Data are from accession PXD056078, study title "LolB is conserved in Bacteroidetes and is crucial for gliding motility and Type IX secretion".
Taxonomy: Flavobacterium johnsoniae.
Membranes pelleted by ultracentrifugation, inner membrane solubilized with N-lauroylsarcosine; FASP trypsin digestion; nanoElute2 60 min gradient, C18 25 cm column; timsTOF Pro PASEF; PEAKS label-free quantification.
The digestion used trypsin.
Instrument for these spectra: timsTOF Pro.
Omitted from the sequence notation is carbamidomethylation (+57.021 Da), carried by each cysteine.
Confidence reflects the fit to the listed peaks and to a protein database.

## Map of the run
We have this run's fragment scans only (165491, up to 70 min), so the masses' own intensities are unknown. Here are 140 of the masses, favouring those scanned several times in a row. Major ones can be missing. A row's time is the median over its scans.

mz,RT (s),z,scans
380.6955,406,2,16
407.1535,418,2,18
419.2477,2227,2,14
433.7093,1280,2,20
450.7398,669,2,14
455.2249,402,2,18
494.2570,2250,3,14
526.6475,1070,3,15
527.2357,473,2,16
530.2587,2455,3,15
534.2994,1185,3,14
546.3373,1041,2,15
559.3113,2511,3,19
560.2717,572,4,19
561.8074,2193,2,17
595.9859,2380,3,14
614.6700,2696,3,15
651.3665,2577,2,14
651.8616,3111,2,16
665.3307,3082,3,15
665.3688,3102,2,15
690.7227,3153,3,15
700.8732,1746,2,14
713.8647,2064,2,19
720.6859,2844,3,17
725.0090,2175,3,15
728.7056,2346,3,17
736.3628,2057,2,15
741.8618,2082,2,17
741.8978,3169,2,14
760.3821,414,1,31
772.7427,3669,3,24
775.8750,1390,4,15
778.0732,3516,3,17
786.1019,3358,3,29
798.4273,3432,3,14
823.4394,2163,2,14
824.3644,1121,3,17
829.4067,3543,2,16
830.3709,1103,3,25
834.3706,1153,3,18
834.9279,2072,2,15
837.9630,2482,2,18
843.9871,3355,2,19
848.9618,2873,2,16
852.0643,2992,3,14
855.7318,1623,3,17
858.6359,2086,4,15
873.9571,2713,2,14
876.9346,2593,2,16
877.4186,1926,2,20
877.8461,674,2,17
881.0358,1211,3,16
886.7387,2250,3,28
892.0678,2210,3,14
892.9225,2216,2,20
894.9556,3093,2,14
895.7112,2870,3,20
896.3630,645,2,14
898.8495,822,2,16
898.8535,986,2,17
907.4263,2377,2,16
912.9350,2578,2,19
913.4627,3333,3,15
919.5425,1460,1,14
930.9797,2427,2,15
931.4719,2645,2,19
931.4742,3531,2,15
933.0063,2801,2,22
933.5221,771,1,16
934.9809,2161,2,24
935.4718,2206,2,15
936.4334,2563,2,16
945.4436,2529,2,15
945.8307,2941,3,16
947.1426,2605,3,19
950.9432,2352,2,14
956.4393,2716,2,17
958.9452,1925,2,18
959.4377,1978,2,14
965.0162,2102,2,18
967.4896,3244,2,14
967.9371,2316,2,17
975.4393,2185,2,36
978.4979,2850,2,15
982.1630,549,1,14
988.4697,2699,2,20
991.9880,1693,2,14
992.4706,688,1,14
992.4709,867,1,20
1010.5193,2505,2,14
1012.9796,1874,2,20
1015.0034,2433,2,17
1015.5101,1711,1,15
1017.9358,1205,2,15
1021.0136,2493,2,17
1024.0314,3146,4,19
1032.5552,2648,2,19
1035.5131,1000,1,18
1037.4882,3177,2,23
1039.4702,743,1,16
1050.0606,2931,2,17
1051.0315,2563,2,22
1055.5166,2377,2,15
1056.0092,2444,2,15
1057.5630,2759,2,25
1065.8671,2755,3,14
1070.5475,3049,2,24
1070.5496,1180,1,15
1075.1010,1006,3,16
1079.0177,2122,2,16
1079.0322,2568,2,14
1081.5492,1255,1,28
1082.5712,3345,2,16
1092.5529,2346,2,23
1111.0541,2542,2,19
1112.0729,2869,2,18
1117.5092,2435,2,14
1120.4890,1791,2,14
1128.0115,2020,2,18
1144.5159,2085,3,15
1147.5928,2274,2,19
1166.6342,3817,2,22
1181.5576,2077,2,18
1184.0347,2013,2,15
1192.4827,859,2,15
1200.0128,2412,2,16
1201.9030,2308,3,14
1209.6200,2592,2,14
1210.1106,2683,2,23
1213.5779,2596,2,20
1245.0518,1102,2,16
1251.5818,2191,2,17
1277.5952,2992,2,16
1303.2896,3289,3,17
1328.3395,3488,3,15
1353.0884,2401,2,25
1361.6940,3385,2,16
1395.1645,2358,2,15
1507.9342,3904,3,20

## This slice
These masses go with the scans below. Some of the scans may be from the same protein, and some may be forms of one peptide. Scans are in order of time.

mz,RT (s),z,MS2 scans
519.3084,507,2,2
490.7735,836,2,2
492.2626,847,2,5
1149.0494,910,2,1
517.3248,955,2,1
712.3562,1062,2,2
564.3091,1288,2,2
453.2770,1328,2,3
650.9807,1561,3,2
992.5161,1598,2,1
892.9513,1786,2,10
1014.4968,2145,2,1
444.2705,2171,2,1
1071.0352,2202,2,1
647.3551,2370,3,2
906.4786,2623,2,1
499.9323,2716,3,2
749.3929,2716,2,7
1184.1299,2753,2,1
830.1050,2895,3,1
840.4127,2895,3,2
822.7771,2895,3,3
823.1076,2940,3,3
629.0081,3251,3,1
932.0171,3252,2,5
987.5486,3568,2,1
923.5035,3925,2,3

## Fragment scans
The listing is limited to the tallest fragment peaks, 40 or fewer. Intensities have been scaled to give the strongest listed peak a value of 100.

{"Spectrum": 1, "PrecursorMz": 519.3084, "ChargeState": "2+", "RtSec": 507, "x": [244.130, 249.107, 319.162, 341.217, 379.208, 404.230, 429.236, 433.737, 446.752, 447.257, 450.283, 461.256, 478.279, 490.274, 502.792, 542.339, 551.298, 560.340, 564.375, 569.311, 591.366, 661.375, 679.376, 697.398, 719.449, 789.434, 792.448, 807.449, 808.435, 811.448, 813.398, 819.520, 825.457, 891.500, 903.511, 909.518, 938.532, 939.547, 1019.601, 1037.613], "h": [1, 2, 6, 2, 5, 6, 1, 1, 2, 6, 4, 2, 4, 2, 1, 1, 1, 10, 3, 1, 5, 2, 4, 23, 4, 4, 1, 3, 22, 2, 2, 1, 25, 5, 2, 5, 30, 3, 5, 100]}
Proposed peptide: VLQHLKGDK
ID confidence: firm
Could also be: none
Protein: Large ribosomal subunit protein bL21 (rplU, A5FJP5)
Peak identities: y2-H2O = 244.13, y3 = 319.16, b3 = 341.22, internal-LQH = 379.21, y7-H2O(2+) = 404.23, y4 = 447.26, a4 = 450.28, b4-NH3 = 461.26, b4 = 478.28, y5-H2O = 542.34, y5 = 560.34, b5 = 591.37, y6-H2O = 679.38, y6 = 697.40, b6 = 719.45, y7-H2O = 807.45, y7-NH3 = 808.44, y7 = 825.46, b8 = 891.50, y8 = 938.53, precursor = 1037.61

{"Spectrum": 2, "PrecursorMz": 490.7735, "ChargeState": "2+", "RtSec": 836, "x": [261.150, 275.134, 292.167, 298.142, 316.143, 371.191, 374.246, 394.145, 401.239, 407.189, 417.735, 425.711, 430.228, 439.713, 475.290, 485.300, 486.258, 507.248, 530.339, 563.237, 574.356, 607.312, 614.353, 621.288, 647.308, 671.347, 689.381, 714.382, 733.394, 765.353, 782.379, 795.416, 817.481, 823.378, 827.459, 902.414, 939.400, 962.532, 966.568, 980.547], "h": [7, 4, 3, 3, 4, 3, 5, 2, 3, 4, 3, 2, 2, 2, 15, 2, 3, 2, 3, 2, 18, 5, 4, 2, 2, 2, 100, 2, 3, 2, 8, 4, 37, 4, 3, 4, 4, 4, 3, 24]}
Proposed peptide: YKDVTIGGK
ID confidence: firm
Could also be: none
Protein: DUF2911 domain-containing protein (Fjoh_4199, A5FC63)
Peak identities: b2 = 292.17, y4 = 374.25, b3 = 407.19, y5 = 475.29, y6 = 574.36, b5 = 607.31, y7 = 689.38, y8 = 817.48, precursor = 980.55

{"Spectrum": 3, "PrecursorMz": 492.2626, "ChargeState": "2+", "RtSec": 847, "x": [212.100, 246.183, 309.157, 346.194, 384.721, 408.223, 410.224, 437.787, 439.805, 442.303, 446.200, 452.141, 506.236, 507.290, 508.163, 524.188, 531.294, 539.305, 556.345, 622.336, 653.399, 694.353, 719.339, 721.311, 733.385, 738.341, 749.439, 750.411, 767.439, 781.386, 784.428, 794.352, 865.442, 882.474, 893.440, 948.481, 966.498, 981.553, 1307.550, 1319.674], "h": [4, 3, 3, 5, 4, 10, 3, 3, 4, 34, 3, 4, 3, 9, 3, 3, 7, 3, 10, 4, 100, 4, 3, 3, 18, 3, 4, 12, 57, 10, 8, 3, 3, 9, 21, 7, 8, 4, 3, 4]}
Proposed peptide: TDNPNPVVK
ID confidence: firm
Could also be: none
Protein: DUF2911 domain-containing protein (Fjoh_4199, A5FC63)
Peak identities: y2 = 246.18, internal-PNP = 309.16, internal-PNPV = 408.22, y4 = 442.30, internal-PNPVV = 507.29, y5 = 556.35, y6 = 653.40, b7-NH3 = 721.31, b7 = 738.34, y7-NH3 = 750.41, y7 = 767.44, y8-NH3 = 865.44, y8 = 882.47

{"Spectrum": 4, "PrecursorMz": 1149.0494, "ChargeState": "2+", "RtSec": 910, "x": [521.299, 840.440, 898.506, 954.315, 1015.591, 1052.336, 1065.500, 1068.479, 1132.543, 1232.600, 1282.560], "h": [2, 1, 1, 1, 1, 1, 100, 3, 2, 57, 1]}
Proposed peptide: not identified

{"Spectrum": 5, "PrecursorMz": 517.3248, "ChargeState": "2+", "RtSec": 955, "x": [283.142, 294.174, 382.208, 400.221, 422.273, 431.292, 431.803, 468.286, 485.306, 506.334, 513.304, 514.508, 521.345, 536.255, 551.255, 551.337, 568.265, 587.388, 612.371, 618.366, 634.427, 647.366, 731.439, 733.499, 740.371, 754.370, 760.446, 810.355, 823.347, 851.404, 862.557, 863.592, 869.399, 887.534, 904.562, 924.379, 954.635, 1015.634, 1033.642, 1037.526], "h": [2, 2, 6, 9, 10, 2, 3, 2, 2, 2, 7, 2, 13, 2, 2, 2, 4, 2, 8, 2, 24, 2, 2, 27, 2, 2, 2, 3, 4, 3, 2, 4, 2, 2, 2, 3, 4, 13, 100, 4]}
Proposed peptide: GDKVIVFKK
ID confidence: firm
Could also be: none
Protein: Large ribosomal subunit protein bL21 (rplU, A5FJP5)
Peak identities: b3-H2O = 283.14, b4-H2O = 382.21, b4 = 400.22, y3 = 422.27, y7(2+) = 431.29, a5 = 485.31, b5 = 513.30, y4 = 521.35, b6 = 612.37, y5 = 634.43, y6 = 733.50, b8 = 887.53, precursor = 1033.64

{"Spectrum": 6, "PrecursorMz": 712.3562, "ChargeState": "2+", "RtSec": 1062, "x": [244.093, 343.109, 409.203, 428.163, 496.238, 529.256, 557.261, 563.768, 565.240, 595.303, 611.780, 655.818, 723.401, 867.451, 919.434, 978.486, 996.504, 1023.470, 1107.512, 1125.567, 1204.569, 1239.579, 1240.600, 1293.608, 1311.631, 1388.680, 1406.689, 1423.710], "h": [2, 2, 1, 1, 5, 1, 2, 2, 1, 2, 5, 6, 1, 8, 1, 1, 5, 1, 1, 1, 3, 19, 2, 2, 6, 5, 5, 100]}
Proposed peptide: LANEEGSKVSFDK
ID confidence: firm
Could also be: none
Protein: Large ribosomal subunit protein bL21 (rplU, A5FJP5)
Peak identities: y3 = 409.20, y4 = 496.24, a5 = 529.26, b5 = 557.26, y5 = 595.30, y11-NH3(2+) = 611.78, y12(2+) = 655.82, y6 = 723.40, y8 = 867.45, y9-H2O = 978.49, y9 = 996.50, y10-H2O = 1107.51, y11 = 1239.58, y12-NH3 = 1293.61

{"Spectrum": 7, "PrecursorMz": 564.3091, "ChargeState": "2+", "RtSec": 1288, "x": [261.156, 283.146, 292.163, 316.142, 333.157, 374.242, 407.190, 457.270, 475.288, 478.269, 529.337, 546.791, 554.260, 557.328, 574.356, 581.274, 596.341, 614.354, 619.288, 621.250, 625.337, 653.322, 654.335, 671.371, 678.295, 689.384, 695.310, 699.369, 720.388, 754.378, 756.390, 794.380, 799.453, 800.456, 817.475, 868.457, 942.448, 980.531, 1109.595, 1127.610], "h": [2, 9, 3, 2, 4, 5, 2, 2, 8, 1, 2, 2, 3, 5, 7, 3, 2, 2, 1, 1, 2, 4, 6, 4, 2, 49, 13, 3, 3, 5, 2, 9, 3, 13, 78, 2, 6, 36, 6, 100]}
Against scan 2, the neutral mass is about 147.07 Da heavier. Shared peaks include that scan's y4, y5, y6, y7 and y8. Shifted by that mass: scan 2's b3 to 554.26 (b4 here), b5 to 754.38 (b6 here).
Proposed peptide: FYKDVTIGGK
ID confidence: firm
Could also be: none
Protein: DUF2911 domain-containing protein (Fjoh_4199, A5FC63)
Peak identities: y3 = 261.16, a2 = 283.15, y4 = 374.24, internal-YKD = 407.19, y5 = 475.29, b4 = 554.26, y6-NH3 = 557.33, y6 = 574.36, a5 = 625.34, b5 = 653.32, y7-H2O = 671.37, y7 = 689.38, b6 = 754.38, y8-NH3 = 800.46, y8 = 817.48, y9 = 980.53, precursor = 1127.61

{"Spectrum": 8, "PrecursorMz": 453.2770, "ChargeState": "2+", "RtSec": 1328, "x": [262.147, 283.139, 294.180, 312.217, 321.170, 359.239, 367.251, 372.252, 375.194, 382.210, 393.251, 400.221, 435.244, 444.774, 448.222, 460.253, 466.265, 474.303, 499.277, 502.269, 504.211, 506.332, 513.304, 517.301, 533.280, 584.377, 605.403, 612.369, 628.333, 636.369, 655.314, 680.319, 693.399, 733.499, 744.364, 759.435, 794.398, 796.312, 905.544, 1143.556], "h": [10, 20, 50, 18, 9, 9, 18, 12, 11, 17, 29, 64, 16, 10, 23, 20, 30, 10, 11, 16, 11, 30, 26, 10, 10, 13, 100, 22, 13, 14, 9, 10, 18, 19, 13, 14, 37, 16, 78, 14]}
Against scan 5, this peptide measures about 128.10 Da lighter. Shared peaks include that scan's b4, b5 and b6. Moved by the same mass: that scan's b8 to 759.44 (b7 here), y3 to 294.18 (y2 here), y4 to 393.25 (y3 here), y5 to 506.33 (y4 here), y6 to 605.40 (y5 here).
Proposed peptide: GDKVIVFK
ID confidence: firm
Could also be: none
Protein: Large ribosomal subunit protein bL21 (rplU, A5FJP5)
Peak identities: b3-H2O = 283.14, y2 = 294.18, y6(2+) = 367.25, b4-H2O = 382.21, y3 = 393.25, b4 = 400.22, y4 = 506.33, b5 = 513.30, a6 = 584.38, y5 = 605.40, b6 = 612.37, y6 = 733.50, b7 = 759.44, precursor = 905.54

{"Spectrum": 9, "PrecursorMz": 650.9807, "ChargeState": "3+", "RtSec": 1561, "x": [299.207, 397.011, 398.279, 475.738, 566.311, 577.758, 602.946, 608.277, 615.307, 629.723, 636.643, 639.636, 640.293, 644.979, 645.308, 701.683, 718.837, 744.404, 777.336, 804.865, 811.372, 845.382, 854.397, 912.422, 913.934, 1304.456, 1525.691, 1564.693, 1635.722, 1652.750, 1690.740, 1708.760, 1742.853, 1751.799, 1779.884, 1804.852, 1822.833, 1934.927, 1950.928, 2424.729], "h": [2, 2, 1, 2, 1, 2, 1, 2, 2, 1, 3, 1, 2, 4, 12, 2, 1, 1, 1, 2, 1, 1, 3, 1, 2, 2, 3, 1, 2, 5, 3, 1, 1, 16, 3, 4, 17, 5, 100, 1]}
Proposed peptide: KAVVAEEAAATEEVEAAPK and a calcium ion in place of two protons (+37.947 Da), position not fixed by the fragments
ID confidence: speculative
Could also be: none
Protein: Large ribosomal subunit protein bL21 (rplU, A5FJP5), if the peptide is right
Peak identities: b3 = 299.21, b4 = 398.28, precursor-H2O(3+) = 644.98, precursor-NH3(3+) = 645.31, b14(2+) = 718.84, y15(2+) = 777.34, b17-H2O(2+) = 845.38, b17(2+) = 854.40, y16-NH3 = 1635.72, y16 = 1652.75, b17-NH3 = 1690.74, y17 = 1751.80, b18 = 1804.85, y18 = 1822.83

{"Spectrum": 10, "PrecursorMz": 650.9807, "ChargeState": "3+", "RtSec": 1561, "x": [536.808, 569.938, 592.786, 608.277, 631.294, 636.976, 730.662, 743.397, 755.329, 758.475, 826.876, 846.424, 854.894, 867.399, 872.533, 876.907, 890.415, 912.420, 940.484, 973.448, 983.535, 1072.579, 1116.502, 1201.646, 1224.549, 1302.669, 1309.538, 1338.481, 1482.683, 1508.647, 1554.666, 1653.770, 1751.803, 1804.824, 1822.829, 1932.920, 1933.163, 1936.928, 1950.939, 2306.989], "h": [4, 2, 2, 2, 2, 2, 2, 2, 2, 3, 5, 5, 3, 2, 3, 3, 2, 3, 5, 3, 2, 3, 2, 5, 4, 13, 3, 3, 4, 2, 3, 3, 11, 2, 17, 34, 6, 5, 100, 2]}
Proposed peptide: KAVVAEEAAATEEVEAAPK + a calcium ion in place of two protons (+37.947 Da) (site open)
ID confidence: tentative
Could also be: none
Protein: Large ribosomal subunit protein bL21 (rplU, A5FJP5), if the peptide is right
Peak identities: y7 = 743.40, y16(2+) = 826.88, y17-H2O(2+) = 867.40, y12 = 1224.55, y17 = 1751.80, b18 = 1804.82, y18 = 1822.83, precursor = 1950.94

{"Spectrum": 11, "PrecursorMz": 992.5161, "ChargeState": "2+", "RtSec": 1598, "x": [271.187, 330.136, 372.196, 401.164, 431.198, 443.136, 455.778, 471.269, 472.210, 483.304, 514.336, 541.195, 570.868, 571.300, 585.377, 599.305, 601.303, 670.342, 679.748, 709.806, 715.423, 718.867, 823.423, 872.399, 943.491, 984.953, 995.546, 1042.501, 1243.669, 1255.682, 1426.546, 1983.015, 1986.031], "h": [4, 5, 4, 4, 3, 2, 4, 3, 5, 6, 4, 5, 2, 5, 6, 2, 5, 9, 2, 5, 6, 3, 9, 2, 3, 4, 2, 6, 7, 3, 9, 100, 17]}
Proposed peptide: AVVAEEAAATEEVEAAPKAK
ID confidence: good
Could also be: none
Protein: Large ribosomal subunit protein bL21 (rplU, A5FJP5)
Peak identities: y5 = 514.34, y6 = 585.38, b6 = 599.31, b7 = 670.34, b11 = 1042.50, y12 = 1243.67

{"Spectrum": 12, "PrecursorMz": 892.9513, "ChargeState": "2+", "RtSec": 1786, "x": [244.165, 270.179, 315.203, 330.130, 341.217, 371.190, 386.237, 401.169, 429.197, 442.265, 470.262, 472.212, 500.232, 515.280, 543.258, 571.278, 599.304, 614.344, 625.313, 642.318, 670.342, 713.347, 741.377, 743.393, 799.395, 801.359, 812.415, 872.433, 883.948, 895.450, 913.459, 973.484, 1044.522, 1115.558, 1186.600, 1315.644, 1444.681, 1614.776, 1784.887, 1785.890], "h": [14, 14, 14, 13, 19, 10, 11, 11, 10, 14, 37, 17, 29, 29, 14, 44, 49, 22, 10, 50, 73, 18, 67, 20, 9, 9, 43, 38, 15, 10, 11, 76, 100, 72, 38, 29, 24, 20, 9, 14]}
Relative to scan 11, this peptide measures about 199.13 Da lighter. Recurring here: scan 11's b6 and b7. Shifted by that mass: scan 11's y5 to 315.20 (y3 here), y6 to 386.24 (y4 here), y12 to 1044.52 (y10 here).
Proposed peptide: AVVAEEAAATEEVEAAPK
ID confidence: firm
Could also be: none
Protein: Large ribosomal subunit protein bL21 (rplU, A5FJP5)
Peak identities: y2 = 244.17, b3 = 270.18, y3 = 315.20, internal-AEE = 330.13, b4 = 341.22, internal-VEAA = 371.19, y4 = 386.24, internal-AEEA = 401.17, internal-VAEE = 429.20, a5 = 442.27, b5 = 470.26, y5 = 515.28, b6 = 599.30, y6 = 614.34, b7 = 670.34, b8 = 741.38, y7 = 743.39, y16-NH3(2+) = 799.40, b9 = 812.42, y8 = 872.43, precursor-H2O(2+) = 883.95, b10-H2O = 895.45, b10 = 913.46, y9 = 973.48, y10 = 1044.52, y11 = 1115.56, y12 = 1186.60, y13 = 1315.64, y14 = 1444.68, y16 = 1614.78, precursor = 1784.89, precursor+i = 1785.89

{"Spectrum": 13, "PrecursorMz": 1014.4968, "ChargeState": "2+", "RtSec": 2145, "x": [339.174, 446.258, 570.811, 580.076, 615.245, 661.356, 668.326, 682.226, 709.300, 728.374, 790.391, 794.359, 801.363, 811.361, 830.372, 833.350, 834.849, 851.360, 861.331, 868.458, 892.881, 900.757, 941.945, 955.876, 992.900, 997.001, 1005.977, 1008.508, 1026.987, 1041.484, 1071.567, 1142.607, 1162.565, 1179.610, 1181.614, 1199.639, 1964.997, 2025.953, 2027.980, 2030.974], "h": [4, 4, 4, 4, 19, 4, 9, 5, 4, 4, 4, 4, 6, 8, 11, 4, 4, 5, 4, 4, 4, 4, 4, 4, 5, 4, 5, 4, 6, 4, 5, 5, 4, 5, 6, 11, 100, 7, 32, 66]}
Proposed peptide: DDNGNVTLGAPAIEGASVEAK
ID confidence: good
Could also be: none
Protein: Large ribosomal subunit protein bL21 (rplU, A5FJP5)
Peak identities: y4 = 446.26, b6 = 615.25, y7 = 661.36, y8 = 790.39, b8-H2O = 811.36, precursor-NH3(2+) = 1005.98, y11 = 1071.57, y12 = 1142.61, y13-H2O = 1181.61, y13 = 1199.64, precursor = 2027.98

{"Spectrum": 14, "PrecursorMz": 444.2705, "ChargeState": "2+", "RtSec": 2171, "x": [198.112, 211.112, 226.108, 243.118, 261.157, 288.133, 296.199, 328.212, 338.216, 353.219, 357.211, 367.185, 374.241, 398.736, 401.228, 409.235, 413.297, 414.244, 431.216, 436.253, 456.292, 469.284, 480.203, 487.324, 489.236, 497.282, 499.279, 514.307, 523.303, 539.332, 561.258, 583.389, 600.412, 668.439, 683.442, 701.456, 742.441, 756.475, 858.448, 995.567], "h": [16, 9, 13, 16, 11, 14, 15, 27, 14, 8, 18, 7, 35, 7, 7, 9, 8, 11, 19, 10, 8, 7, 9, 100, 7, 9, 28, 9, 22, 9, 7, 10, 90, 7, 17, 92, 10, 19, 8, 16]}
Proposed peptide: WTIIINK
ID confidence: firm
Could also be: none
Protein: DUF2911 domain-containing protein (Fjoh_4199, A5FC63)
Peak identities: y2 = 261.16, b2 = 288.13, y3-NH3 = 357.21, y3 = 374.24, y4 = 487.32, b4 = 514.31, y5-NH3 = 583.39, y5 = 600.41, y6-H2O = 683.44, y6 = 701.46

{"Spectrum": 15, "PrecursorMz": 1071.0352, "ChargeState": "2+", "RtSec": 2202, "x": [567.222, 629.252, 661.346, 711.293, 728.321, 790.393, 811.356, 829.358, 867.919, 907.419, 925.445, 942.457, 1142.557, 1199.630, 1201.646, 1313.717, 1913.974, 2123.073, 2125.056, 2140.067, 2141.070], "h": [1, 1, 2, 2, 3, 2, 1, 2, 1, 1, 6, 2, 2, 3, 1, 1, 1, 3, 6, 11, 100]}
Against scan 13, this peptide measures about 113.08 Da heavier. Shared peaks include scan 13's y7, y8 and y13. Moved by the same mass: scan 13's b6 to 728.32 (b7 here).
Proposed peptide: LDDNGNVTLGAPAIEGASVEAK
ID confidence: good
Could also be: none
Protein: Large ribosomal subunit protein bL21 (rplU, A5FJP5)
Peak identities: b6 = 629.25, y7 = 661.35, b7-NH3 = 711.29, b7 = 728.32, y8 = 790.39, b8-H2O = 811.36, b8 = 829.36, b9 = 942.46, y13 = 1199.63, precursor = 2141.07

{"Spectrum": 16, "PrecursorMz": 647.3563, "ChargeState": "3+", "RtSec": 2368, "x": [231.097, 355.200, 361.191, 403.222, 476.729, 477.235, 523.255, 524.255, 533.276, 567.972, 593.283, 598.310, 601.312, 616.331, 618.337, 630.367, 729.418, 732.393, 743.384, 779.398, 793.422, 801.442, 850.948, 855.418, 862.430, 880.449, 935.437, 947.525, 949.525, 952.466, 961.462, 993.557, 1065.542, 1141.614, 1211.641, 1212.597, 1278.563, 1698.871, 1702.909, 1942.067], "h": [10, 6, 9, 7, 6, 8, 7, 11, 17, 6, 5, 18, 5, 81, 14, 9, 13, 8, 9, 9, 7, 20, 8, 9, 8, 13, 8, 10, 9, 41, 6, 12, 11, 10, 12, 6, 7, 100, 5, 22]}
Proposed peptide: KIPAGYYSLFAIPEKDK
ID confidence: good
Could also be: none
Protein: DUF2911 domain-containing protein (Fjoh_4199, A5FC63)
Peak identities: internal-PEK = 355.20, y5-H2O = 598.31, y5 = 616.33, b6 = 630.37, y6 = 729.42, b7 = 793.42, b8-H2O = 862.43, b8 = 880.45, y8 = 947.53, b9 = 993.56, b11 = 1211.64, y15 = 1698.87

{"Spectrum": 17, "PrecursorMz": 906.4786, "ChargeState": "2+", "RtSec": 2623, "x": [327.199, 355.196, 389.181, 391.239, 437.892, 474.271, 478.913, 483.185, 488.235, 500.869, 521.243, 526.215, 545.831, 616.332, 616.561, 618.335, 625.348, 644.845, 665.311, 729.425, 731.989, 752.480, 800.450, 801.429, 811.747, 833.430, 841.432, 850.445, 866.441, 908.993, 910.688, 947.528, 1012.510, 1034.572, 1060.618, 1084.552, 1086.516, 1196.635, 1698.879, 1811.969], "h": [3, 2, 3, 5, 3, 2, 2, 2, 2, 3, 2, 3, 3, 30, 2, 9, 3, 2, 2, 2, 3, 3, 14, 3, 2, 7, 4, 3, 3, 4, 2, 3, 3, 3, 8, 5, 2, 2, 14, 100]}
Compared with scan 16, the neutral mass is about 128.10 Da lighter. Recurring here: scan 16's y5, y6, y8 and y15.
Proposed peptide: IPAGYYSLFAIPEKDK
ID confidence: firm
Could also be: none
Protein: DUF2911 domain-containing protein (Fjoh_4199, A5FC63)
Peak identities: internal-PEK = 355.20, internal-PAGY = 389.18, y8(2+) = 474.27, y5 = 616.33, y6 = 729.43, y7 = 800.45, y14(2+) = 801.43, b15(2+) = 833.43, y15-NH3(2+) = 841.43, y8 = 947.53, b9 = 1012.51, y9 = 1060.62, b11 = 1196.64, y15 = 1698.88, precursor = 1811.97

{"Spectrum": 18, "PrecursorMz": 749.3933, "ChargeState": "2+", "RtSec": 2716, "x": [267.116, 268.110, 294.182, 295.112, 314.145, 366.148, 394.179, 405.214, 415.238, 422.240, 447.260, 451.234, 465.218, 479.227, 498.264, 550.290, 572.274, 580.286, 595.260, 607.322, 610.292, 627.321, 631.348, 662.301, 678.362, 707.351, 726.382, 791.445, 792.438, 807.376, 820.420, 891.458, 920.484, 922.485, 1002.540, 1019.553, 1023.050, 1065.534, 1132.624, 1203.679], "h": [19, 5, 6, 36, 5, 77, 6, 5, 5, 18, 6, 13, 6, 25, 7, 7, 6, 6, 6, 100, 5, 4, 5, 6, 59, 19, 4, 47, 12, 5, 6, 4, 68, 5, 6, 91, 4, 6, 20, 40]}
Proposed peptide: MYAIVEIAGQQFK
ID confidence: firm
Could also be: none
Protein: Large ribosomal subunit protein bL21 (rplU, A5FJP5)
Peak identities: a2 = 267.12, y2 = 294.18, b2 = 295.11, internal-GQQ = 314.15, b3 = 366.15, y3-NH3 = 405.21, y3 = 422.24, internal-YAIV = 447.26, a4 = 451.23, b4 = 479.23, y4 = 550.29, y5 = 607.32, y6 = 678.36, b6 = 707.35, y7 = 791.45, a7 = 792.44, b7 = 820.42, b8 = 891.46, y8 = 920.48, y9-NH3 = 1002.54, y9 = 1019.55, y10 = 1132.62, y11 = 1203.68

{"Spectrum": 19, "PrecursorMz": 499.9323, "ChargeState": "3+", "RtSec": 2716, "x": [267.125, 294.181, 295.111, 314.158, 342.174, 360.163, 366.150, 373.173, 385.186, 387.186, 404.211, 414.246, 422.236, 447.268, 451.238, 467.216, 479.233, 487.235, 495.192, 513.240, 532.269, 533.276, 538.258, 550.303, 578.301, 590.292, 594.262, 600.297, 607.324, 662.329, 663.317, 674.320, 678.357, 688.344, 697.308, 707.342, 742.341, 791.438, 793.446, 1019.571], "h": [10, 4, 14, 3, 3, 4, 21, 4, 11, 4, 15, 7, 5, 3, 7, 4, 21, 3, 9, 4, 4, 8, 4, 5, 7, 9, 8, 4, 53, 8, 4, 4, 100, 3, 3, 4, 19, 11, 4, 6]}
The same neutral mass as scan 18, in a different charge state and at about the same time. Shared peaks include that scan's b6, y2, y3, y4, y5, y6, y7 and y9.
Proposed peptide: MYAIVEIAGQQFK
ID confidence: firm
Could also be: none
Protein: Large ribosomal subunit protein bL21 (rplU, A5FJP5)
Peak identities: y2 = 294.18, b2 = 295.11, b3 = 366.15, internal-AGQQ = 385.19, y3 = 422.24, a4 = 451.24, b4 = 479.23, y4-NH3 = 533.28, y4 = 550.30, b5 = 578.30, y5-NH3 = 590.29, y5 = 607.32, y6 = 678.36, b6 = 707.34, y7 = 791.44, y9 = 1019.57

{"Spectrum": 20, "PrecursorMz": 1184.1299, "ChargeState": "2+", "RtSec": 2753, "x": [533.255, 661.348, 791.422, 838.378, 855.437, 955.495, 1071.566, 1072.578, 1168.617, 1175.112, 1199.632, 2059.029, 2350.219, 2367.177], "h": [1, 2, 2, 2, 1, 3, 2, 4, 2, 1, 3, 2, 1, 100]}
Relative to scan 15, the neutral mass is about 226.19 Da heavier. The peaks in common include scan 15's y7 and y13. Shifted by that mass: scan 15's b6 to 855.44 (b8 here).
Proposed peptide: LLLDDNGNVTLGAPAIEGASVEAK
ID confidence: tentative
Could also be: none
Protein: Large ribosomal subunit protein bL21 (rplU, A5FJP5), if the peptide is right
Peak identities: y7 = 661.35, b8-NH3 = 838.38, b8 = 855.44, y11 = 1071.57, b11 = 1168.62, precursor-H2O(2+) = 1175.11, y13 = 1199.63

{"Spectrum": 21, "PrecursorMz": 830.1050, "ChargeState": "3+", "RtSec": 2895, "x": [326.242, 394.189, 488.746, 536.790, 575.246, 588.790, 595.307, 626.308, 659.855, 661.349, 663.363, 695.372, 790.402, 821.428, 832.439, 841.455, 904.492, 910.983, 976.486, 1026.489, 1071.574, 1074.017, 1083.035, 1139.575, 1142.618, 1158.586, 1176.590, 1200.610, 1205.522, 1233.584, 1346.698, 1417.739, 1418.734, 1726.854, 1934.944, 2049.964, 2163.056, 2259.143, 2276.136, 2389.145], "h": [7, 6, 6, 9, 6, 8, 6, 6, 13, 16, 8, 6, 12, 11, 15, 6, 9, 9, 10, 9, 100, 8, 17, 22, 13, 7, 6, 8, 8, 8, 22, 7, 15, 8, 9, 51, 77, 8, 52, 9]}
Proposed peptide: VLLLDDNGNVTLGAPAIEGASVEAK plus a sodium ion in place of a proton (+21.982 Da), site not determined
ID confidence: tentative
Could also be: none
Protein: Large ribosomal subunit protein bL21 (rplU, A5FJP5), if the peptide is right
Peak identities: b3 = 326.24, y7 = 661.35, y8 = 790.40, b9 = 976.49, y11 = 1071.57, y12 = 1142.62, b11-H2O = 1158.59, b11 = 1176.59, b13 = 1346.70, b14 = 1417.74, y20 = 1934.94, y21 = 2049.96, y22 = 2163.06, y23-NH3 = 2259.14, y23 = 2276.14

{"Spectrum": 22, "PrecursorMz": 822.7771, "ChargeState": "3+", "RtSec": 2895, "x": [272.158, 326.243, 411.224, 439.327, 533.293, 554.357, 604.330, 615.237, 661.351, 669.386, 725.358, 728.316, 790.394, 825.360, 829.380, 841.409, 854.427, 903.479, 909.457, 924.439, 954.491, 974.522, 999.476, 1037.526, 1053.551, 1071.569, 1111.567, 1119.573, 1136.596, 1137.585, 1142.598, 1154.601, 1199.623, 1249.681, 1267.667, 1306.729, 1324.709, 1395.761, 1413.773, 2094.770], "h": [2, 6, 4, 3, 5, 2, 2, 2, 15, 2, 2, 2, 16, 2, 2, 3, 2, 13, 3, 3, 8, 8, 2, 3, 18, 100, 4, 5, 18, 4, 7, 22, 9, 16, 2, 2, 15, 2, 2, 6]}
Against scan 15, the neutral mass is about 325.25 Da heavier. Recurring here: scan 15's y7, y8 and y13. Shifted by that mass: scan 15's b6 to 954.49 (b9 here), b7 to 1053.55 (b10 here), b8 to 1154.60 (b11 here).
Proposed peptide: VLLLDDNGNVTLGAPAIEGASVEAK
ID confidence: firm
Could also be: none
Protein: Large ribosomal subunit protein bL21 (rplU, A5FJP5)
Peak identities: internal-TLG = 272.16, b3 = 326.24, internal-PAIE = 411.22, b4 = 439.33, y5 = 533.29, b5 = 554.36, y6 = 604.33, y7 = 661.35, b6 = 669.39, y8 = 790.39, y9 = 903.48, b9 = 954.49, y10 = 974.52, b10 = 1053.55, y11 = 1071.57, b11-H2O = 1136.60, b11-NH3 = 1137.59, y12 = 1142.60, b11 = 1154.60, y13 = 1199.62, b12-H2O = 1249.68, b13 = 1324.71, b14 = 1395.76, y15 = 1413.77

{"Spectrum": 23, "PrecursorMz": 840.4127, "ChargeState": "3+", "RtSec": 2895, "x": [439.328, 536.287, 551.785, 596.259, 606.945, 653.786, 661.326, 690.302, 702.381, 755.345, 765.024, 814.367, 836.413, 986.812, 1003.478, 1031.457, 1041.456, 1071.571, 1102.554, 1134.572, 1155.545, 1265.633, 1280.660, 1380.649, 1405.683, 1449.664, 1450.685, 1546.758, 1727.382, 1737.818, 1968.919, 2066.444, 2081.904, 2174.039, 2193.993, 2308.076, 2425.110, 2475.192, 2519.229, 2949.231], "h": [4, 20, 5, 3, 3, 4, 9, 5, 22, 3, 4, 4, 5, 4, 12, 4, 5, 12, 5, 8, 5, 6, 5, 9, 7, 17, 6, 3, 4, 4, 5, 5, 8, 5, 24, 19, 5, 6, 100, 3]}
Proposed peptide: VLLLDDNGNVTLGAPAIEGASVEAK and an iron(III) ion in place of three protons (+52.911 Da), position not fixed by the fragments
ID confidence: tentative
Could also be: none
Protein: Large ribosomal subunit protein bL21 (rplU, A5FJP5), if the peptide is right
Peak identities: b4 = 439.33, y11(2+) = 536.29, y11 = 1071.57, b20-H2O = 1968.92, y22 = 2193.99, precursor = 2519.23

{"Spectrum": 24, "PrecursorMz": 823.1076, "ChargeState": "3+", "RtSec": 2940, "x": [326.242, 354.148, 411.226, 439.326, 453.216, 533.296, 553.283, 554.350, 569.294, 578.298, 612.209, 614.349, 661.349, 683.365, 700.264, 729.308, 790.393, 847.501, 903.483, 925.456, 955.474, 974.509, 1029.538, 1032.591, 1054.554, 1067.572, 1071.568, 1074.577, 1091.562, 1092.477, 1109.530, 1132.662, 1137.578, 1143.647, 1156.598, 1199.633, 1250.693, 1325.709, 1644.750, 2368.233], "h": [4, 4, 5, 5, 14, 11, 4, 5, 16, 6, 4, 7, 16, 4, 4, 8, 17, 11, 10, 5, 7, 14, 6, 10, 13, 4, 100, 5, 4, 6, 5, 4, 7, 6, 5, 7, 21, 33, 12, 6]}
Compared with scan 22, the neutral mass is about 0.99 Da heavier. Shared peaks include that scan's b5, y5, y7, y8, y9, y10, y11 and y13. Shifted by that mass: that scan's b9 to 955.47, b10 to 1054.55, b13 to 1325.71.
Proposed peptide: VLLLDDN(+0.98)GNVTLGAPAIEGASVEAK
ID confidence: fair
Could also be: VLLLDDNGN(+0.98)VTLGAPAIEGASVEAK [speculative]
The fragments leave the site open.
Protein: Large ribosomal subunit protein bL21 (rplU, A5FJP5)
Peak identities (top candidate): b3 = 326.24, internal-PAIE = 411.23, b4 = 439.33, y5 = 533.30, b5 = 554.35, y7 = 661.35, y8 = 790.39, y9 = 903.48, b9 = 955.47, y10 = 974.51, b10 = 1054.55, y11 = 1071.57, b11-H2O = 1137.58, y13 = 1199.63, b13 = 1325.71, y24 = 2368.23

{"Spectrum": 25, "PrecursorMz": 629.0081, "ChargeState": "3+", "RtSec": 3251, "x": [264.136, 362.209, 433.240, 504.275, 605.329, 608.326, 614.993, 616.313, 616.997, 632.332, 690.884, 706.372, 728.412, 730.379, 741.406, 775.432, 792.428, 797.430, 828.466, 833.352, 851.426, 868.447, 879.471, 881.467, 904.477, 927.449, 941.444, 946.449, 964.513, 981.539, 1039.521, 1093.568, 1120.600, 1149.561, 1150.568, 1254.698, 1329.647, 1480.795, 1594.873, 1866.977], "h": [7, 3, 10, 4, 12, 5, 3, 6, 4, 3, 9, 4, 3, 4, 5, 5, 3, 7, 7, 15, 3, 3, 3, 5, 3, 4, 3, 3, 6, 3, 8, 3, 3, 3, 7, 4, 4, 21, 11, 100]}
Proposed peptide: no reliable match

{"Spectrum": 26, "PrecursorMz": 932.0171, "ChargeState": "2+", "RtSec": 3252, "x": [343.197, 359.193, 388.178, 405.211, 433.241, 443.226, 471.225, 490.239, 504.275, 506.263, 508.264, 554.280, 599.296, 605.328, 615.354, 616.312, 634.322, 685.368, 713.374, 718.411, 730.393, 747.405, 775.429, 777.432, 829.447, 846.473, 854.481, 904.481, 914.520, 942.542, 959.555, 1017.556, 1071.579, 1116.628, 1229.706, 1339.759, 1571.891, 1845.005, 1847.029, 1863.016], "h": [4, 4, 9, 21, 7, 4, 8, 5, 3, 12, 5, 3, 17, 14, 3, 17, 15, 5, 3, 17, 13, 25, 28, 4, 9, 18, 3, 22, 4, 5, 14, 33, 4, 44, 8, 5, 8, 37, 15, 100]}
Proposed peptide: QYLTQIVIEGITAAGGTK
ID confidence: firm
Could also be: none
Protein: Large ribosomal subunit protein bL21 (rplU, A5FJP5)
Peak identities: internal-LTQ = 343.20, b3 = 405.21, y5 = 433.24, y6 = 504.28, b4 = 506.26, y7 = 605.33, y13(2+) = 615.35, b5-H2O = 616.31, b5 = 634.32, y8 = 718.41, b6 = 747.41, y9 = 775.43, b7-NH3 = 829.45, b7 = 846.47, y10 = 904.48, b8-NH3 = 942.54, b8 = 959.56, y11 = 1017.56, b9-NH3 = 1071.58, y12 = 1116.63, y13 = 1229.71, y14-H2O = 1339.76, y16 = 1571.89, precursor = 1863.02

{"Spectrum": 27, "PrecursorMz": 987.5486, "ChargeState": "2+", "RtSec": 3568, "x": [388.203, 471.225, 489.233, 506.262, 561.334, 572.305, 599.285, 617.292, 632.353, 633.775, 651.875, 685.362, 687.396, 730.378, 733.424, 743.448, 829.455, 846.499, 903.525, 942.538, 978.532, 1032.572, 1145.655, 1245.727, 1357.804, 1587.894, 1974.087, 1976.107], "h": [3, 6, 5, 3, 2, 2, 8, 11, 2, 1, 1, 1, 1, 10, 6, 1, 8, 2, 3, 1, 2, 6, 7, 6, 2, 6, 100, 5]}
Proposed peptide: (-17.03)-QYLTQIVIEGITAAGGTKK
ID confidence: firm
Could also be: none
Protein: Large ribosomal subunit protein bL21 (rplU, A5FJP5)
Peak identities: b4-H2O = 471.23, b4 = 489.23, internal-YLTQ = 506.26, y6 = 561.33, b5-H2O = 599.29, b5 = 617.29, b6 = 730.38, y8 = 733.42, y15(2+) = 743.45, b7 = 829.46, y9 = 846.50, y10 = 903.53, b8 = 942.54, precursor-H2O(2+) = 978.53, y11 = 1032.57, y12 = 1145.66, y14 = 1357.80, precursor = 1974.09

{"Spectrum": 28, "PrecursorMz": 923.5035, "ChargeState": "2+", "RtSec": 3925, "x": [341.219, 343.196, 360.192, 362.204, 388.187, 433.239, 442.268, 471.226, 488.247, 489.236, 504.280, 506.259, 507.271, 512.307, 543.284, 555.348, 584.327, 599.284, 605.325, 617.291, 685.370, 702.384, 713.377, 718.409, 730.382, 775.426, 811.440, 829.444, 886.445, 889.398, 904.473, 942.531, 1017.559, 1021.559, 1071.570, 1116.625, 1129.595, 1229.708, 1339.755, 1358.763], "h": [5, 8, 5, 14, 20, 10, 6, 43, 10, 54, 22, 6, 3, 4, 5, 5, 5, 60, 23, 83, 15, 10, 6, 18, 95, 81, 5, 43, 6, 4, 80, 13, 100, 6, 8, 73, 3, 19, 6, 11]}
Relative to scan 26, the neutral mass is about 17.03 Da lighter. Shared peaks include that scan's y6, y7, y8, y9, y10, y11, y12 and y13. Moved by the same mass: that scan's b3 to 388.19, b4 to 489.24, b5 to 617.29, b6 to 730.38, b7 to 829.44.
Proposed peptide: (-17.03)-QYLTQIVIEGITAAGGTK
ID confidence: firm
Could also be: none
Protein: Large ribosomal subunit protein bL21 (rplU, A5FJP5)
Peak identities: internal-QIV = 341.22, internal-LTQ = 343.20, a3 = 360.19, y4 = 362.20, b3 = 388.19, y5 = 433.24, internal-TQIV = 442.27, b4-H2O = 471.23, b4 = 489.24, y6 = 504.28, internal-YLTQ = 506.26, b5-H2O = 599.28, y7 = 605.33, b5 = 617.29, a6 = 702.38, y8 = 718.41, b6 = 730.38, y9 = 775.43, b7-H2O = 811.44, b7 = 829.44, y10 = 904.47, b8 = 942.53, y11 = 1017.56, b9 = 1071.57, y12 = 1116.63, y13 = 1229.71, y14-H2O = 1339.76

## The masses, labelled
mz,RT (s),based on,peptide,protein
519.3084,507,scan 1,VLQHLKGDK,rplU
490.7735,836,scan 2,YKDVTIGGK,DUF2911 domain-containing protein (A5FC63)
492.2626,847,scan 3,TDNPNPVVK,DUF2911 domain-containing protein (A5FC63)
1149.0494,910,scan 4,not assigned,-
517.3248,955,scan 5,GDKVIVFKK,rplU
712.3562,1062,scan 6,LANEEGSKVSFDK,rplU
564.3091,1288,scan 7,FYKDVTIGGK,DUF2911 domain-containing protein (A5FC63)
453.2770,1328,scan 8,GDKVIVFK,rplU
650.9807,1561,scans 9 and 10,KAVVAEEAAATEEVEAAPK with a calcium ion in place of two protons (+37.947 Da); the site is not settled (only a guess),"rplU, if the peptide is right"
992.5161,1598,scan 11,AVVAEEAAATEEVEAAPKAK,rplU
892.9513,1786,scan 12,AVVAEEAAATEEVEAAPK,rplU
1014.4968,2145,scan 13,DDNGNVTLGAPAIEGASVEAK,rplU
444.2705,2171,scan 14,WTIIINK,DUF2911 domain-containing protein (A5FC63)
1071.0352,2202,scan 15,LDDNGNVTLGAPAIEGASVEAK,rplU
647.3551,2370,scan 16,KIPAGYYSLFAIPEKDK,DUF2911 domain-containing protein (A5FC63)
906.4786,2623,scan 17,IPAGYYSLFAIPEKDK,DUF2911 domain-containing protein (A5FC63)
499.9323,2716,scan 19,MYAIVEIAGQQFK,rplU
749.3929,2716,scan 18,MYAIVEIAGQQFK,rplU
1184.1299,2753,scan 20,LLLDDNGNVTLGAPAIEGASVEAK (uncertain),"rplU, if the peptide is right"
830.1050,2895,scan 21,"VLLLDDNGNVTLGAPAIEGASVEAK, carrying a sodium ion in place of a proton (+21.982 Da) at an undetermined site (only a guess)","rplU, if the peptide is right"
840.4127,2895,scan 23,"VLLLDDNGNVTLGAPAIEGASVEAK and an iron(III) ion in place of three protons (+52.911 Da), position not fixed by the fragments (only a guess)","rplU, if the peptide is right"
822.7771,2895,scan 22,VLLLDDNGNVTLGAPAIEGASVEAK,rplU
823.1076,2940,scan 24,VLLLDDN(+0.98)GNVTLGAPAIEGASVEAK (site uncertain),rplU
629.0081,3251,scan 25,not assigned,-
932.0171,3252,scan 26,QYLTQIVIEGITAAGGTK,rplU
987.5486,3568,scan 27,(-17.03)-QYLTQIVIEGITAAGGTKK,rplU
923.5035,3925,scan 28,(-17.03)-QYLTQIVIEGITAAGGTK,rplU

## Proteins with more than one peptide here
- Scans 1, 5, 6, 8, 11, 12, 13, 15, 18, 19, 22, 24, 26, 27 and 28: 12 peptides of Large ribosomal subunit protein bL21 (rplU, A5FJP5). These scans cover residues 1-13, 25-77, 91-109 and 115-134 of its 147 residues. Scans 9, 10, 20, 21 and 23 may belong here too.
- Scans 2, 3, 7, 14, 16 and 17: 6 peptides of DUF2911 domain-containing protein (Fjoh_4199, A5FC63). These scans cover residues 48-56 and 92-125 of its 187 residues.